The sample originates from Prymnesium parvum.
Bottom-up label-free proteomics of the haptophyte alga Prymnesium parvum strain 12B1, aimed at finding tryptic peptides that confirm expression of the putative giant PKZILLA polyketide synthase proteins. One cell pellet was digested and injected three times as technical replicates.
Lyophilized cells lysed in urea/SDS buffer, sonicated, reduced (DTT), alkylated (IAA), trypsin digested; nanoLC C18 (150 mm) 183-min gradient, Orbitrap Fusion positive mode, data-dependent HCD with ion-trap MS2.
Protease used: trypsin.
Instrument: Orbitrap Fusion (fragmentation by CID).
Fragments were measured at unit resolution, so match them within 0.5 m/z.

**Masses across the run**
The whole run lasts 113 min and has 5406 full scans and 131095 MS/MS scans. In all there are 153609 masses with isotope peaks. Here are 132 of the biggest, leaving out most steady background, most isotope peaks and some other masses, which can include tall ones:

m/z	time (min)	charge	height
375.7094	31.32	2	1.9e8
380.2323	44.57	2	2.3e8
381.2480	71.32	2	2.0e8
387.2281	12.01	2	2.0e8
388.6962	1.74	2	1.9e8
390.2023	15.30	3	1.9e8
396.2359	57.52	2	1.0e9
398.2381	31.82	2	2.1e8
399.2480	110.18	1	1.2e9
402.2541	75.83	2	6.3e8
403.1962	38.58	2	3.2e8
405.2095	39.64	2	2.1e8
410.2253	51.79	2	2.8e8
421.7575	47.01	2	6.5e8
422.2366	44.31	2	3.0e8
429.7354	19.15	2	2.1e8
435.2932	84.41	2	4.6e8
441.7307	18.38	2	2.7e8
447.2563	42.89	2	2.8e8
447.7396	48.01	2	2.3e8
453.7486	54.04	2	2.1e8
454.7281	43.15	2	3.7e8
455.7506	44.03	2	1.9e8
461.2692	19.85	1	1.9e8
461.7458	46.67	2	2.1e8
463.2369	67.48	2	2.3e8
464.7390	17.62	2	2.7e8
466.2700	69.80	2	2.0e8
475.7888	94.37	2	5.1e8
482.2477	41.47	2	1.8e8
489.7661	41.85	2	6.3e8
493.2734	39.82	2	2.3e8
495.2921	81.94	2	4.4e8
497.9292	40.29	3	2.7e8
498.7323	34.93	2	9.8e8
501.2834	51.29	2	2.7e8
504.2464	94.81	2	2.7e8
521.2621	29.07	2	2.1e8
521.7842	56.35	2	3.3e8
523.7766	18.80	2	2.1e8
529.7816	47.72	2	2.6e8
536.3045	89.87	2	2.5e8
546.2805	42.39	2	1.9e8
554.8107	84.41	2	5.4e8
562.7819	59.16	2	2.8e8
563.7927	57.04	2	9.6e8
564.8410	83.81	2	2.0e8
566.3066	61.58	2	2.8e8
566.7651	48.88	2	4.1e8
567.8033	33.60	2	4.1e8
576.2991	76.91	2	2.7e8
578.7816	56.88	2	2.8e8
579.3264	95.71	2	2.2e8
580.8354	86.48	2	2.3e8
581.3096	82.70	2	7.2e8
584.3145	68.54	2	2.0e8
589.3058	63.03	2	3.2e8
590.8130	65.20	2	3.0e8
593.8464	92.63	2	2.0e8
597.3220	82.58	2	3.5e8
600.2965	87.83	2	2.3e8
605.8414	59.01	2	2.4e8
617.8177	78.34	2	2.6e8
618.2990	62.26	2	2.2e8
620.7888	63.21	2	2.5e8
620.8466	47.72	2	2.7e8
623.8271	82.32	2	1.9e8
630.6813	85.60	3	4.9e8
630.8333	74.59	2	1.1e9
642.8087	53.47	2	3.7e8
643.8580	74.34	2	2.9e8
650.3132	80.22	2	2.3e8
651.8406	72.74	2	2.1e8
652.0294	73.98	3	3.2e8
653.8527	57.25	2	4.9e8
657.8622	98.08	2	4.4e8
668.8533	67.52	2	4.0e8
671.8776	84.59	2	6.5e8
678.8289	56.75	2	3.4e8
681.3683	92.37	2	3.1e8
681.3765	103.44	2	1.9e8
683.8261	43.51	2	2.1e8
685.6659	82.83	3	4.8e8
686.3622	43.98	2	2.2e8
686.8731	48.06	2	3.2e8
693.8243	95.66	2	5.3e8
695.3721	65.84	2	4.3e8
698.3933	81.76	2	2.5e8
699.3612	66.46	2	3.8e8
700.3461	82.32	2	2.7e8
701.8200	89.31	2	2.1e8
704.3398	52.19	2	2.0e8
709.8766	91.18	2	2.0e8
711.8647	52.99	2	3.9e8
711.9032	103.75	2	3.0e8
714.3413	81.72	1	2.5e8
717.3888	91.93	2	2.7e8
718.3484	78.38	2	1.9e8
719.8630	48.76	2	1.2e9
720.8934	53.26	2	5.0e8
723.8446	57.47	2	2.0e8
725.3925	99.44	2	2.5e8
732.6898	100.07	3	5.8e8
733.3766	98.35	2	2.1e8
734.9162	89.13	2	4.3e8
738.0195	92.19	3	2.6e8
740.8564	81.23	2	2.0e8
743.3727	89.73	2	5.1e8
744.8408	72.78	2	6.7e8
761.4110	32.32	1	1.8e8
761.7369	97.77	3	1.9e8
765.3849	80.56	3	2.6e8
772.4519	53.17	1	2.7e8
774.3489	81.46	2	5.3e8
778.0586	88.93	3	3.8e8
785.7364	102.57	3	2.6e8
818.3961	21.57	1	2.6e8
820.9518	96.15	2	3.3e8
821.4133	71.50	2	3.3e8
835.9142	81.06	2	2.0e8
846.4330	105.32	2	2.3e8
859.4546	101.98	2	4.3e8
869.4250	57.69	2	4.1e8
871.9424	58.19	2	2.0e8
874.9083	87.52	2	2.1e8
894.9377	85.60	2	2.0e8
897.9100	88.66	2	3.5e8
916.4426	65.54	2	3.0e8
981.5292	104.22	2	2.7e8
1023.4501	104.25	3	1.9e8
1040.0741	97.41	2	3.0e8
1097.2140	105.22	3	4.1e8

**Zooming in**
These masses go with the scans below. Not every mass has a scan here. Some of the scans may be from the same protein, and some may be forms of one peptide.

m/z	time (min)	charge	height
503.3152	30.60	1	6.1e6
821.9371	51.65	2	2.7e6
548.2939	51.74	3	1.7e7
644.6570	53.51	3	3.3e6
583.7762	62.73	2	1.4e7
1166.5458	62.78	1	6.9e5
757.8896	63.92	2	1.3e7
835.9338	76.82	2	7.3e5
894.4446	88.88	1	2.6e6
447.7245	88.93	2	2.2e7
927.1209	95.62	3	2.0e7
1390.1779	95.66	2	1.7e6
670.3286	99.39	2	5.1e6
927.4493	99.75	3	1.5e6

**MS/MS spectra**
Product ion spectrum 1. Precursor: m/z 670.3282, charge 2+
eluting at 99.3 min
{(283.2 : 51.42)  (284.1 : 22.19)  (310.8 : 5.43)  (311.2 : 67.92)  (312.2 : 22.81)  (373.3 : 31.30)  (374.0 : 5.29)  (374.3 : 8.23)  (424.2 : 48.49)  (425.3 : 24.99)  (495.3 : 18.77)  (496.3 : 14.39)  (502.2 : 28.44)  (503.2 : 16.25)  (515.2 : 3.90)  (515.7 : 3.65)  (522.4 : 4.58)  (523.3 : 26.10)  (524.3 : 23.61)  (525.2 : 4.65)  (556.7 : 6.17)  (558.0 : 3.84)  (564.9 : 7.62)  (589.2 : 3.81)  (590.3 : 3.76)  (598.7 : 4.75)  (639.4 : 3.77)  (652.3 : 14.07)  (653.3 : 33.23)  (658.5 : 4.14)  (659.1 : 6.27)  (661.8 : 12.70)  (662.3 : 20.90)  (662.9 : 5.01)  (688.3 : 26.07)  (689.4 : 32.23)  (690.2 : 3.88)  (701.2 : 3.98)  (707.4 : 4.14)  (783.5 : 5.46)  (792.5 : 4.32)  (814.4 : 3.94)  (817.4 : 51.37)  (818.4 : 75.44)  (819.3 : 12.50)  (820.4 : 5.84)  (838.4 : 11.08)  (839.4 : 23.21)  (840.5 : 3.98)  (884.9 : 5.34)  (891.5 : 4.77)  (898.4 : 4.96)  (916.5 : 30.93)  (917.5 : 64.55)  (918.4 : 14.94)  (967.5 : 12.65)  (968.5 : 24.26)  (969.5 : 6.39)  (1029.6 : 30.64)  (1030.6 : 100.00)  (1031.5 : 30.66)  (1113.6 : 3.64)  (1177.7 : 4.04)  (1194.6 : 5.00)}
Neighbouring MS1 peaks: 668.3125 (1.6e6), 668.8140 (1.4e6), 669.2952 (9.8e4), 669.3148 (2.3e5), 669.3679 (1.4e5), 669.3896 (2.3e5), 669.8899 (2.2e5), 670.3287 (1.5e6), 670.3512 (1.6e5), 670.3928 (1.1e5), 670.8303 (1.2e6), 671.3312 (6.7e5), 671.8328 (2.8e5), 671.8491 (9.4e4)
Candidate: YFLVEWEPEK (0.99)
From: Nucleoside-diphosphate kinase (AB1Y20_013853, A0AB34IGK2)
Fragment annotation: {"a2": 283.2, "b2": 311.2, "y3": 373.3, "b3": 424.2, "a4": 495.3, "y4": 502.2, "y8^2": 515.2, "b4": 523.3, "b5": 652.3, "y5": 688.3, "y6": 817.4, "b6": 838.4, "y7-H2O": 898.4, "y7": 916.5, "b7": 967.5, "y8": 1029.6}

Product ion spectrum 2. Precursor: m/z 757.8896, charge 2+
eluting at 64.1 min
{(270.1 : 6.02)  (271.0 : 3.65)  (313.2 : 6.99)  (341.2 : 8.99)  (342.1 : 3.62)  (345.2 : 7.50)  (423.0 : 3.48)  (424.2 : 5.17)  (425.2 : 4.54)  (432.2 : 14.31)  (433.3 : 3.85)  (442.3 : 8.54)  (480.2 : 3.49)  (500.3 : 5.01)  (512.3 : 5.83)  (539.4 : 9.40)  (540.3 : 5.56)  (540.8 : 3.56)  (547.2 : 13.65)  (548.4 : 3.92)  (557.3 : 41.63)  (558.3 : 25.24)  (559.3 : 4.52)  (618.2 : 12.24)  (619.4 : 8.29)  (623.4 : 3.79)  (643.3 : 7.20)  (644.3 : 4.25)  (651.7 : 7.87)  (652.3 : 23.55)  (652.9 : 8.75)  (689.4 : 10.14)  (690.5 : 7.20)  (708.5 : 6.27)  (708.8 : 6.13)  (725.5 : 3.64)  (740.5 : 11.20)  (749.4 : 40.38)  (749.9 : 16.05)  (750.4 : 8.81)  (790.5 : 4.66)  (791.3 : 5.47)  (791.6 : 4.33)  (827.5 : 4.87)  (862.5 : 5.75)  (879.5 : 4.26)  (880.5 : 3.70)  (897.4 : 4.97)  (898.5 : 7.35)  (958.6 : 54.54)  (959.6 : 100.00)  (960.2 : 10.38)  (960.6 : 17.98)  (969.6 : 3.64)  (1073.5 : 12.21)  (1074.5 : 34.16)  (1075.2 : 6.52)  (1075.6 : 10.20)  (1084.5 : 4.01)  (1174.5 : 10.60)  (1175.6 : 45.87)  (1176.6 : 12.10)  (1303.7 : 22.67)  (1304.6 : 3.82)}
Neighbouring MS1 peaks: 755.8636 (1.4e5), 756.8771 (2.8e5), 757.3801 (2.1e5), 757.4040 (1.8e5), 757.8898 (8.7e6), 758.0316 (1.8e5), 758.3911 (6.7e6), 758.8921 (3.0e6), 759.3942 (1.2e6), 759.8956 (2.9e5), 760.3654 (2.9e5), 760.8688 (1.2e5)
Candidate: VLGATDPATAADGSLR (0.99)
From: Nucleoside-diphosphate kinase (AB1Y20_013853, A0AB34IGK2)
Fragment annotation: {"a4": 313.2, "b4": 341.2, "b5-H2O": 424.2, "y4": 432.2, "y4 isotope": 433.3, "b5": 442.3, "b6-H2O": 539.4, "y5": 547.2, "y5 isotope": 548.4, "b6": 557.3, "y6": 618.2, "y13^2": 623.4, "y14^2": 652.3, "y7": 689.4, "b8": 725.5, "y8": 790.5, "b10-H2O": 879.5, "b10": 897.4, "y10": 958.6, "y11": 1073.5, "y12": 1174.5}

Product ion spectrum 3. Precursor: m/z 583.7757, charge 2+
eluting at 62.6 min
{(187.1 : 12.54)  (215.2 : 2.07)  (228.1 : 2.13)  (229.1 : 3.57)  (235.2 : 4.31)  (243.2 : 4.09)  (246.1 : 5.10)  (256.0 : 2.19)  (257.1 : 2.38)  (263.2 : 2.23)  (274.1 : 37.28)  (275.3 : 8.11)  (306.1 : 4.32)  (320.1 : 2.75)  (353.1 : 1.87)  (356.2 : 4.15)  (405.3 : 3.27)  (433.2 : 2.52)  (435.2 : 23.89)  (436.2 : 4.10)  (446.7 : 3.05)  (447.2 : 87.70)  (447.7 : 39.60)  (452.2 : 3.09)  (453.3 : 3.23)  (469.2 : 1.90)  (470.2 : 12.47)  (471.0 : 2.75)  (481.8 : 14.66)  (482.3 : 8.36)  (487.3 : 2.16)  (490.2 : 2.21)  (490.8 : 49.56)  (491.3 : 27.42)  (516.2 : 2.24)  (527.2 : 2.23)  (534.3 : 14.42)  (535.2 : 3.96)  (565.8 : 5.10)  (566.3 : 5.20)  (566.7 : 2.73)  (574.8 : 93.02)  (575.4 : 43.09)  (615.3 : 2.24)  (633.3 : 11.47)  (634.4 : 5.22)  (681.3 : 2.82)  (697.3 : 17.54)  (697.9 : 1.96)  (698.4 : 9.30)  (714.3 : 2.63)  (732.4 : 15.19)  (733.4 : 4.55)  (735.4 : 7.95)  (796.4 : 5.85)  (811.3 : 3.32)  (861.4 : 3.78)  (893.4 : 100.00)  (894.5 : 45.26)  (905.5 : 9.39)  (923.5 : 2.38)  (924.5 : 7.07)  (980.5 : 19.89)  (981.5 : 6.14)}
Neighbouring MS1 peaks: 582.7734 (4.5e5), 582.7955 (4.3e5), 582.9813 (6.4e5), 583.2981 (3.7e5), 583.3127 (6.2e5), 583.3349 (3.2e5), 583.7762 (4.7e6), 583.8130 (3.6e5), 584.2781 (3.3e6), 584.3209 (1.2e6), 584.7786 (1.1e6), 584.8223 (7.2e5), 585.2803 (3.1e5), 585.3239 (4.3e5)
Candidate: DASPVYVEMR (0.99)
From: Nucleoside-diphosphate kinase (AB1Y20_013853, A0AB34IGK2)
Fragment annotation: {"b2": 187.1, "a3": 246.1, "b3-H2O": 256.0, "b3": 274.1, "y2": 306.1, "b4-H2O": 353.1, "y3": 435.2, "y3 isotope": 436.2, "y7^2": 447.2, "b5-H2O": 452.2, "b5": 470.2, "b5 isotope": 471.0, "y8-H2O^2": 481.8, "y8^2": 490.8, "y4-H2O": 516.2, "y4": 534.3, "y4 isotope": 535.2, "p-H2O^2": 574.8, "b6-H2O": 615.3, "b6": 633.3, "b6 isotope": 634.4, "y5": 697.3, "b7-H2O": 714.3, "b7": 732.4, "b7 isotope": 733.4, "y6": 796.4, "b8": 861.4, "y7": 893.4, "y7 isotope": 894.5, "y8": 980.5, "y8 isotope": 981.5}

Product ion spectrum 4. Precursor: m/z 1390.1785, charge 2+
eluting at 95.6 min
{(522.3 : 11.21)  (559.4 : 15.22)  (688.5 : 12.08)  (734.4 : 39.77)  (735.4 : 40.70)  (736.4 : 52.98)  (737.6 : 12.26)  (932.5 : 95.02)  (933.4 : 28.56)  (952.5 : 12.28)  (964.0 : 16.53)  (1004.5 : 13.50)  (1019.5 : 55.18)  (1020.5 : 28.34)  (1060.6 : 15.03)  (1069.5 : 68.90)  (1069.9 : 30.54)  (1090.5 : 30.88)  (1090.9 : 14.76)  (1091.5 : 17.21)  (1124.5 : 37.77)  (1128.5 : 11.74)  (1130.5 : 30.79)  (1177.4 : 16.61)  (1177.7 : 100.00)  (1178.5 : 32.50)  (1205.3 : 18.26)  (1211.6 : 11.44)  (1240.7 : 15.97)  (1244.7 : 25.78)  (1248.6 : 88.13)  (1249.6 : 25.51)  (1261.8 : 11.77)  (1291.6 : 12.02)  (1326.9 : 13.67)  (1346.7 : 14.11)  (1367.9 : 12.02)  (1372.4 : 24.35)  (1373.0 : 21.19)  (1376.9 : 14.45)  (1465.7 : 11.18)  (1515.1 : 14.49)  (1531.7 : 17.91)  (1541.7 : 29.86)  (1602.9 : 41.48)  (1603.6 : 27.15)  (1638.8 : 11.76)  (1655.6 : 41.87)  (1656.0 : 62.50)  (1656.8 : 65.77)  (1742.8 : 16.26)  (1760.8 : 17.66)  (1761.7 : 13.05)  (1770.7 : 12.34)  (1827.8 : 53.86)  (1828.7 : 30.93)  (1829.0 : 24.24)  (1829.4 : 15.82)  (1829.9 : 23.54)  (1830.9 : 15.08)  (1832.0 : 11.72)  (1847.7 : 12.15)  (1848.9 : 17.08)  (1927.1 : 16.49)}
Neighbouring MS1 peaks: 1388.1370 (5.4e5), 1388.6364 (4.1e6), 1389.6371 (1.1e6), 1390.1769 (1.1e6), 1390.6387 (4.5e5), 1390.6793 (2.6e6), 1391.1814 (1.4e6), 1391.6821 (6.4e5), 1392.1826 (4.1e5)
Candidate: SLGLAAEPNVGDNGVHASASPFEALAER (0.99)
From: Nucleoside-diphosphate kinase (AB1Y20_013853, A0AB34IGK2)
Fragment annotation: {"y5": 559.4, "y6": 688.5, "y8": 932.5, "y8 isotope": 933.4, "b10": 952.5, "y19^2 or b21-H2O^2": 964.0, "y9": 1019.5, "y9 isotope": 1020.5, "y21^2": 1069.5, "y10": 1090.5, "b12": 1124.5, "y11": 1177.7, "y11 isotope": 1178.5, "y24^2": 1205.3, "y12": 1248.6, "y12 isotope": 1249.6, "y25^2": 1261.8, "y27^2": 1346.7, "b16": 1531.7, "y15": 1541.7, "b17": 1602.9, "y16-NH3": 1638.8, "y16": 1656.0, "y16 isotope": 1656.8, "b19-H2O": 1742.8, "b19": 1760.8, "b19 isotope": 1761.7, "y17": 1770.7, "y18": 1827.8, "y18 isotope": 1828.7, "b20": 1847.7, "b20 isotope": 1848.9, "y19 or b21-H2O": 1927.1}

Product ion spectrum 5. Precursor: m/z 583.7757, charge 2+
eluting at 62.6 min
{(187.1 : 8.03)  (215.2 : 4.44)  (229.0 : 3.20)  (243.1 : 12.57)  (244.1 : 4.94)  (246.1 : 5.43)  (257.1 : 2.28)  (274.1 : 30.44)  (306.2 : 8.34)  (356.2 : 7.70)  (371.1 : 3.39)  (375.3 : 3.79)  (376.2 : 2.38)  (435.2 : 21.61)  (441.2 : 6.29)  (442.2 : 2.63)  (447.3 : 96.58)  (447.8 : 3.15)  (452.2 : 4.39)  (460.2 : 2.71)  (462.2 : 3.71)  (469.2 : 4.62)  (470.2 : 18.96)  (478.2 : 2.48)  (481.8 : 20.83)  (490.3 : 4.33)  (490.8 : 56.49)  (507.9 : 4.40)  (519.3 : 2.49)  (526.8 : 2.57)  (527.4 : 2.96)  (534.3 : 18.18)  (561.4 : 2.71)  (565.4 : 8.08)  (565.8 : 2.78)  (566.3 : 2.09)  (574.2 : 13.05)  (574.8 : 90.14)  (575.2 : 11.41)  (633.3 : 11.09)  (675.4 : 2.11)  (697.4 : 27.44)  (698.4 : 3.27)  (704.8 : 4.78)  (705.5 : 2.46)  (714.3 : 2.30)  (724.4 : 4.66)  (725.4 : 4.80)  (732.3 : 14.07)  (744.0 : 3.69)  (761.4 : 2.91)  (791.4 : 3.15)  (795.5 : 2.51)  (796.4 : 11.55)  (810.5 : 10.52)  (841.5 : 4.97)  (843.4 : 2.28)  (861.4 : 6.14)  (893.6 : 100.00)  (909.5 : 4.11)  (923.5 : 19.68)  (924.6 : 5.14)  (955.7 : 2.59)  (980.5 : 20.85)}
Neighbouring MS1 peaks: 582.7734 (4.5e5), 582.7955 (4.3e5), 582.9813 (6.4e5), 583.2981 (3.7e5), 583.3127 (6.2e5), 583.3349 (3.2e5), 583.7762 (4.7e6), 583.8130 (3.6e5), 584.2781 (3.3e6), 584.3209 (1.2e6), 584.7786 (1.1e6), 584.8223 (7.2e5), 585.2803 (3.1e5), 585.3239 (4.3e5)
The same precursor as scan 3 and at about the same time. Recurring here: scan 3's y3, y4, y5, y6, y7, y7^2, y8 and y8^2.
Candidate: DASPVYVEMR (0.99)
From: Nucleoside-diphosphate kinase (AB1Y20_013853, A0AB34IGK2)
Fragment annotation: {"b2": 187.1, "a3": 246.1, "b3": 274.1, "y2": 306.2, "b4": 371.1, "y3": 435.2, "y7^2": 447.3, "b5-H2O": 452.2, "b5": 470.2, "y8-H2O^2": 481.8, "y8^2": 490.8, "y4": 534.3, "p-H2O^2": 574.8, "b6": 633.3, "y5": 697.4, "y5 isotope": 698.4, "b7-H2O": 714.3, "b7": 732.3, "y6": 796.4, "b8-H2O": 843.4, "b8": 861.4, "y7": 893.6, "y8": 980.5}

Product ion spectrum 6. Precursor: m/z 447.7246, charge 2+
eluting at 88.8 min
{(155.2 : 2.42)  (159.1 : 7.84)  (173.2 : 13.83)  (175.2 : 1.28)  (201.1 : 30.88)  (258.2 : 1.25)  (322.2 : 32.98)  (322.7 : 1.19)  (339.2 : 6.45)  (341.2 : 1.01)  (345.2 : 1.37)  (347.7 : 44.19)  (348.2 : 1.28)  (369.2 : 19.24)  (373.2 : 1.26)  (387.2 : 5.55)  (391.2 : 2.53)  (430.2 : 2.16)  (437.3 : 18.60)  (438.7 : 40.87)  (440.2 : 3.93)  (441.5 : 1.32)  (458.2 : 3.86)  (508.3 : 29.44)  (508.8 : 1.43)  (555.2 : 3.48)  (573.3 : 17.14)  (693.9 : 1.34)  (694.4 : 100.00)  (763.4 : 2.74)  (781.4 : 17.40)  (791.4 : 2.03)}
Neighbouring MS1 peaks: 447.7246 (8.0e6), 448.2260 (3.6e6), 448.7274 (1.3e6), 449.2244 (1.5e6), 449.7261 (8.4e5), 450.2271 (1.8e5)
Candidate: LSWADFR (0.99)
From: Nucleoside-diphosphate kinase (AB1Y20_013853, A0AB34IGK2)
Fragment annotation: {"immonium W": 159.1, "a2": 173.2, "y1": 175.2, "b2": 201.1, "y2": 322.2, "y5^2": 347.7, "b3-H2O": 369.2, "b3": 387.2, "y6^2": 391.2, "a4": 430.2, "y3": 437.3, "p-H2O^2": 438.7, "b4-H2O": 440.2, "b4": 458.2, "y4": 508.3, "b5-H2O": 555.2, "b5": 573.3, "y5": 694.4, "y6-H2O": 763.4, "y6": 781.4}

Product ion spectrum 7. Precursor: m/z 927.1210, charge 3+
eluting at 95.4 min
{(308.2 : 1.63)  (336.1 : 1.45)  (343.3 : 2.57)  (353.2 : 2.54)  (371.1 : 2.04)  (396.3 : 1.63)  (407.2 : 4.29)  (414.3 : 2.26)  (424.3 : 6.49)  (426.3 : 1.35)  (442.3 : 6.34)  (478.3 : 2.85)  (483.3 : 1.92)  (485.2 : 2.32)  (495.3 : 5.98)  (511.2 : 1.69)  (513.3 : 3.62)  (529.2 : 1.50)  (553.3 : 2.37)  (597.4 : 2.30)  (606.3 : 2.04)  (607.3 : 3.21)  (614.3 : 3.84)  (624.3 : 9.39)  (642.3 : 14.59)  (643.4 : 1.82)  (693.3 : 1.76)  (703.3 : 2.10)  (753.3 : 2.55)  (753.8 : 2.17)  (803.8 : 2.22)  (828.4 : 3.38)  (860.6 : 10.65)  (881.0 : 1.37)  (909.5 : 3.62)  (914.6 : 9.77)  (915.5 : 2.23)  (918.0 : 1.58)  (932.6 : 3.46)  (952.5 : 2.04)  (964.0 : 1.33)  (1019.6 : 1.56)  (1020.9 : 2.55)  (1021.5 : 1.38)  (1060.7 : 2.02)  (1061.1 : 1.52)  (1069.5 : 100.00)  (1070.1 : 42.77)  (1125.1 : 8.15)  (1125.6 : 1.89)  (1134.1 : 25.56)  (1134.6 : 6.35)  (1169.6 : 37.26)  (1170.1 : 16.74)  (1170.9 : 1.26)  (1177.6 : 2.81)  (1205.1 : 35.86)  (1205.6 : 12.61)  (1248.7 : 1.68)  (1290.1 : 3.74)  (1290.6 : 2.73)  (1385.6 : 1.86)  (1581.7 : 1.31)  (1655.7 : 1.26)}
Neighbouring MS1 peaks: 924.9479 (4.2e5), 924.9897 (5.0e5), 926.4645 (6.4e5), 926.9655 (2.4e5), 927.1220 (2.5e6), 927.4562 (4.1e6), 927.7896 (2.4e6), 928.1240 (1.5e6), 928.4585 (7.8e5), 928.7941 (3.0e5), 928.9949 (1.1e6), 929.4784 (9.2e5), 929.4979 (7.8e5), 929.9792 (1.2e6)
The same neutral mass as scan 4, at another charge and at about the same time. Shared peaks include that scan's b10, y8, y11, y16, y21^2 and y24^2.
Candidate: SLGLAAEPNVGDNGVHASASPFEALAER (0.99)
From: Nucleoside-diphosphate kinase (AB1Y20_013853, A0AB34IGK2)
Fragment annotation: {"a4": 343.3, "b4-H2O": 353.2, "b4": 371.1, "a5": 414.3, "b5-H2O": 424.3, "b5": 442.3, "b6-H2O": 495.3, "b6": 513.3, "a7": 614.3, "b7-H2O": 624.3, "b7": 642.3, "b7 isotope": 643.4, "y24^3": 803.8, "y16^2": 828.4, "y26^3": 860.6, "y18^2": 914.6, "y8": 932.6, "b10": 952.5, "y20^2": 1020.9, "y21-H2O^2": 1060.7, "y21^2": 1069.5, "y22-H2O^2": 1125.1, "y22^2": 1134.1, "y23^2": 1169.6, "y11": 1177.6, "y24^2": 1205.1, "y26^2": 1290.1, "y16": 1655.7}

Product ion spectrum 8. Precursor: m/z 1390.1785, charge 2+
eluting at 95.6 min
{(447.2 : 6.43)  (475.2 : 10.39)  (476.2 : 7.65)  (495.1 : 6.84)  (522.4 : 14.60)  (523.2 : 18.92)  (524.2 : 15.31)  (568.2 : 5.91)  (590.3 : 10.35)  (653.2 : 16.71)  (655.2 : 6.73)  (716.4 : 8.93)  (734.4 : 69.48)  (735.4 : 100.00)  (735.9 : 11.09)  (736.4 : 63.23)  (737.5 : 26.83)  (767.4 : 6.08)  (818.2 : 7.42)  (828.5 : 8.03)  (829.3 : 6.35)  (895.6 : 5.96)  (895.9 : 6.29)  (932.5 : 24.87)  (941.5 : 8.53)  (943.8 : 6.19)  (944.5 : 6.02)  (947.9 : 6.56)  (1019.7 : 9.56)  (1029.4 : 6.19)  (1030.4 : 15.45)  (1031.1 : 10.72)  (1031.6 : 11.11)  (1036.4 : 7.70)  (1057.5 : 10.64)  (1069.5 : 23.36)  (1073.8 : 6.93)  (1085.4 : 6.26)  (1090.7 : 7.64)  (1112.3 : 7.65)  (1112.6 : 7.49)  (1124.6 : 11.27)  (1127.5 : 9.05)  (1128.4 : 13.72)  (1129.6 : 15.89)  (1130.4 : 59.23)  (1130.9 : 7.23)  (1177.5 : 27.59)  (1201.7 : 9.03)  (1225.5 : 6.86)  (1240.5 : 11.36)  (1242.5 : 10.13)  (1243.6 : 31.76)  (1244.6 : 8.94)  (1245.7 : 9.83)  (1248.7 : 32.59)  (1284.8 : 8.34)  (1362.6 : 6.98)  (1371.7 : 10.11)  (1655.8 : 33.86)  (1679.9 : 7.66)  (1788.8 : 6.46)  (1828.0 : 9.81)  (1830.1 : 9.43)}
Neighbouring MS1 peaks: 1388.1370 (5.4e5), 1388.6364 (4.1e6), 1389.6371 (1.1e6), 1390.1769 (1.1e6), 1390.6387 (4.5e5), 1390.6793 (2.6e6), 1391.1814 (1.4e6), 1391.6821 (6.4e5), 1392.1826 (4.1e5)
The same precursor as scan 4 and at about the same time. Shared peaks include that scan's y8, y9, y10, y11, y12, y16, y18 and y21^2.
Candidate: SLGLAAEPNVGDNGVHASASPFEALAER (0.90)
From: Nucleoside-diphosphate kinase (AB1Y20_013853, A0AB34IGK2)
Fragment annotation: {"b6-H2O": 495.1, "y16^2": 828.5, "y8": 932.5, "y9": 1019.7, "y21^2": 1069.5, "y10": 1090.7, "b12": 1124.6, "y11": 1177.5, "y12": 1248.7, "y16": 1655.8, "y18": 1828.0, "b20-H2O": 1830.1}

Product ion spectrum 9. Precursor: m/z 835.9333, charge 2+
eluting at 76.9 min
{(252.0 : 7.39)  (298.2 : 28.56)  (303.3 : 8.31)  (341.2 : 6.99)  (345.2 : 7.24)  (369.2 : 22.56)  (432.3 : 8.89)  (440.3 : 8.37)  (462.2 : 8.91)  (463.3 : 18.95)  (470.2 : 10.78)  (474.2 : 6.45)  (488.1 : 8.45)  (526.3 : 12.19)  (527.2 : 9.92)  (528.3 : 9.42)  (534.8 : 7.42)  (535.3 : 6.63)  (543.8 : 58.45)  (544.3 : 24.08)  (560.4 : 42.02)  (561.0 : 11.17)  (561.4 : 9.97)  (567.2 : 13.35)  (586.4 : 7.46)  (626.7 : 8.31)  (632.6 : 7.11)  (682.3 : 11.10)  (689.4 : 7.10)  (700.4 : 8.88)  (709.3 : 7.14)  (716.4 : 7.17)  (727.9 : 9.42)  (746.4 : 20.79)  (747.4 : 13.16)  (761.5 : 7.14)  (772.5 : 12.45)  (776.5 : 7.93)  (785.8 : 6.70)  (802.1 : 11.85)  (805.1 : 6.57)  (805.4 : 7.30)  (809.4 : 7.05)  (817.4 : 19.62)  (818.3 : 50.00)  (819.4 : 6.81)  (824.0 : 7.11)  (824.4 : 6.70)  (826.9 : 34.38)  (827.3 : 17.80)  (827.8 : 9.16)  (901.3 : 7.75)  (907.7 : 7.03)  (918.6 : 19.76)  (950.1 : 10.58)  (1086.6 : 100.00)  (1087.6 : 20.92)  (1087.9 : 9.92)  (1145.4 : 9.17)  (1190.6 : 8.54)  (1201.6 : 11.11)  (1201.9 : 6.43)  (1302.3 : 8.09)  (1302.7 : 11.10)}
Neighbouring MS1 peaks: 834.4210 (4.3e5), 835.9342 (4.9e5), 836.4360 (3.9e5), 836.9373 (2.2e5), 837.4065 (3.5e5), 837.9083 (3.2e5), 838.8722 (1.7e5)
Candidate: (+27.99)-VLGATDPATAADGSLRK (0.90)
From: Nucleoside-diphosphate kinase (AB1Y20_013853, A0AB34IGK2)
Fragment annotation: {"b3": 298.2, "y2": 303.3, "a4": 341.2, "b4": 369.2, "b5": 470.2, "y11-H2O^2": 534.8, "y11^2": 543.8, "y5": 560.4, "b6-H2O": 567.2, "b7": 682.3, "y15^2": 716.4, "y7": 746.4, "y7 isotope": 747.4, "y16^2": 772.5, "y8": 817.4, "p-H2O^2": 826.9, "y9": 918.6, "y11": 1086.6, "y11 isotope": 1087.6, "y12": 1201.6, "y13": 1302.7}

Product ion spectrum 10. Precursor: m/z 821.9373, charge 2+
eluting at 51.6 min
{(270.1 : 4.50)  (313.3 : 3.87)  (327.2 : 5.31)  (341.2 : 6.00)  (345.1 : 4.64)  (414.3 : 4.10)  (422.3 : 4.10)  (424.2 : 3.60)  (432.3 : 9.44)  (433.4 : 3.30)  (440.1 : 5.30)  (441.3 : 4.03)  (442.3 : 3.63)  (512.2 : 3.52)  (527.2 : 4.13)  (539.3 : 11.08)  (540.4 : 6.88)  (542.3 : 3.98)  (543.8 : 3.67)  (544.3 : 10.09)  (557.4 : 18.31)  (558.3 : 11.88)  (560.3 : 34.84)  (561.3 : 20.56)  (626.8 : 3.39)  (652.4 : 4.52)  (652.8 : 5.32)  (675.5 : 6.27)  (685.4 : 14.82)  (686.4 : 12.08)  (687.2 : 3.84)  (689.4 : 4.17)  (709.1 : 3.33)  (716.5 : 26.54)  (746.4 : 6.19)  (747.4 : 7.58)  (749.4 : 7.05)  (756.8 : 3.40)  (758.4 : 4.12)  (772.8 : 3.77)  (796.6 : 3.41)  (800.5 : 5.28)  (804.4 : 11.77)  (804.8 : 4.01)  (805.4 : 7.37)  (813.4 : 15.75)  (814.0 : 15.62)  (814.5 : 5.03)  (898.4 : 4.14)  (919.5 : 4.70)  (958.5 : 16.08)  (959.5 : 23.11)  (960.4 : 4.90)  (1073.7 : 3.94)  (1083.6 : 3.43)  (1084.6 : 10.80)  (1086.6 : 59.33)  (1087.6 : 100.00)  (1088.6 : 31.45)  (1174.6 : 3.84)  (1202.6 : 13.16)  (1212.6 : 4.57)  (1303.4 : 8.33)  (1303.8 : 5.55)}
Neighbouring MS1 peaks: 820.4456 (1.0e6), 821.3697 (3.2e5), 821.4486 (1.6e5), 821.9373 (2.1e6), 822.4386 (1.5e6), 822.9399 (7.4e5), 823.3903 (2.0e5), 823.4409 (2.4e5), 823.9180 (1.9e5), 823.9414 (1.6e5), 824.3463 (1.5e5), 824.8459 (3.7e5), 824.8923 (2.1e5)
Compared with scan 9, this peptide measures about 27.99 Da lighter. Recurring here: that scan's y5, y7, y11 and y11^2. Shifted by that mass: scan 9's b3 to 270.1, b4 to 341.2.
Candidate: VLGATDPATAADGSLRK (0.99)
From: Nucleoside-diphosphate kinase (AB1Y20_013853, A0AB34IGK2)
Fragment annotation: {"b3": 270.1, "a4": 313.3, "b4": 341.2, "a5": 414.3, "b5-H2O": 424.2, "b6-H2O": 539.3, "y5-H2O": 542.3, "y11^2": 543.8, "b6": 557.4, "y5": 560.3, "y6": 675.5, "y7": 746.4, "y8-NH3": 800.5, "b12": 1083.6, "y11": 1086.6}

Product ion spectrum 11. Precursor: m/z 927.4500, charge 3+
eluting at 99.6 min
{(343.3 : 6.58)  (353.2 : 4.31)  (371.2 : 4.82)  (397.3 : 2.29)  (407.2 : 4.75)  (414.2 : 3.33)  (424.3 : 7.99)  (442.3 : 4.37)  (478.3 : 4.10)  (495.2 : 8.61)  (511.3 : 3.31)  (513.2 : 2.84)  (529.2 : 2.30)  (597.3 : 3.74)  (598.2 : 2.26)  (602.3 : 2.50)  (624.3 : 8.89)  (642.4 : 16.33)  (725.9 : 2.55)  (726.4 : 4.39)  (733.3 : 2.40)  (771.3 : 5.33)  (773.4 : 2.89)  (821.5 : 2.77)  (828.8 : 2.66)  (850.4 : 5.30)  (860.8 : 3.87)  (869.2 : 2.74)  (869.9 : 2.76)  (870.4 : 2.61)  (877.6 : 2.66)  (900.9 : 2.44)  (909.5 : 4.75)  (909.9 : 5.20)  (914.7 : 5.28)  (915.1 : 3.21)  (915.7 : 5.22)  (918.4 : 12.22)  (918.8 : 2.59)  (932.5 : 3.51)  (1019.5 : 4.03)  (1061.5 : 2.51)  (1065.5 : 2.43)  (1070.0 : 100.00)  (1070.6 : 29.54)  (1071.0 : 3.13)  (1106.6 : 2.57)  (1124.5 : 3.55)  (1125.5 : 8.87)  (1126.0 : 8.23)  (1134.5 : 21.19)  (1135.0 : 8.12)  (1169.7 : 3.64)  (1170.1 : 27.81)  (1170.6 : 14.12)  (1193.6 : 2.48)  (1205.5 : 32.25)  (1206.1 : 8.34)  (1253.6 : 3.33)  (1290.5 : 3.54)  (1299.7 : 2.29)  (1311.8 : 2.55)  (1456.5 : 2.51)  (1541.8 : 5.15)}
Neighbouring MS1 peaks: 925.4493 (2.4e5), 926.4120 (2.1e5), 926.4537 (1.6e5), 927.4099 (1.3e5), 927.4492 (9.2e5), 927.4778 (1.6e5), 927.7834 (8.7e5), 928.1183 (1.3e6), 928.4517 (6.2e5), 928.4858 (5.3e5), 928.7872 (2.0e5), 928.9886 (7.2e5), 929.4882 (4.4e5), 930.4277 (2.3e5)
Compared with scan 4, the neutral mass is about 0.99 Da heavier. Recurring here: scan 4's b12, y8, y9, y15 and y24^2.
Candidate: SLGLAAEPNVGDN(+0.98)GVHASASPFEALAER (0.85); alternatively other (0.15)
From: Nucleoside-diphosphate kinase (AB1Y20_013853, A0AB34IGK2)
Fragment annotation: {"b4-H2O": 353.2, "b4": 371.2, "b5-H2O": 424.3, "b5": 442.3, "b6-H2O": 495.2, "b6": 513.2, "b7-H2O": 624.3, "b7": 642.4, "y15^2": 771.3, "y16^2": 828.8, "y18^2": 915.1, "y8": 932.5, "y9": 1019.5, "y21^2": 1070.0, "b12-H2O": 1106.6, "b12": 1124.5, "y22-H2O^2": 1125.5, "y22^2": 1134.5, "y23^2": 1170.1, "y24^2": 1205.5, "y26^2": 1290.5, "y15": 1541.8}

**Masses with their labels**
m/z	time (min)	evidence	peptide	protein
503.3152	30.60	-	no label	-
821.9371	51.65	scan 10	VLGATDPATAADGSLRK	Nucleoside-diphosphate kinase (A0AB34IGK2)
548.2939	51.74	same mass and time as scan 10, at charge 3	VLGATDPATAADGSLRK	Nucleoside-diphosphate kinase (A0AB34IGK2)
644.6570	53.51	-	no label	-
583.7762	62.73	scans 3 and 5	DASPVYVEMR	Nucleoside-diphosphate kinase (A0AB34IGK2)
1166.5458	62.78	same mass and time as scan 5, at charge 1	DASPVYVEMR	Nucleoside-diphosphate kinase (A0AB34IGK2)
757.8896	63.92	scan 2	VLGATDPATAADGSLR	Nucleoside-diphosphate kinase (A0AB34IGK2)
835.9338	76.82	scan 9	(+27.99)-VLGATDPATAADGSLRK	Nucleoside-diphosphate kinase (A0AB34IGK2)
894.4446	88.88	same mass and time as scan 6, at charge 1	LSWADFR	Nucleoside-diphosphate kinase (A0AB34IGK2)
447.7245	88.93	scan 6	LSWADFR	Nucleoside-diphosphate kinase (A0AB34IGK2)
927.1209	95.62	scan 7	SLGLAAEPNVGDNGVHASASPFEALAER	Nucleoside-diphosphate kinase (A0AB34IGK2)
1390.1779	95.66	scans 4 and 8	SLGLAAEPNVGDNGVHASASPFEALAER	Nucleoside-diphosphate kinase (A0AB34IGK2)
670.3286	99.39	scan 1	YFLVEWEPEK	Nucleoside-diphosphate kinase (A0AB34IGK2)
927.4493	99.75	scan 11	SLGLAAEPNVGDN(+0.98)GVHASASPFEALAER	Nucleoside-diphosphate kinase (A0AB34IGK2)

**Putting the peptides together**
- Scans 1, 2, 3, 4, 5, 6, 7, 8, 9, 10 and 11: 6 peptides of Nucleoside-diphosphate kinase (AB1Y20_013853, A0AB34IGK2). These scans cover residues 56-65, 91-107, 110-126 and 134-161 of its 413 residues.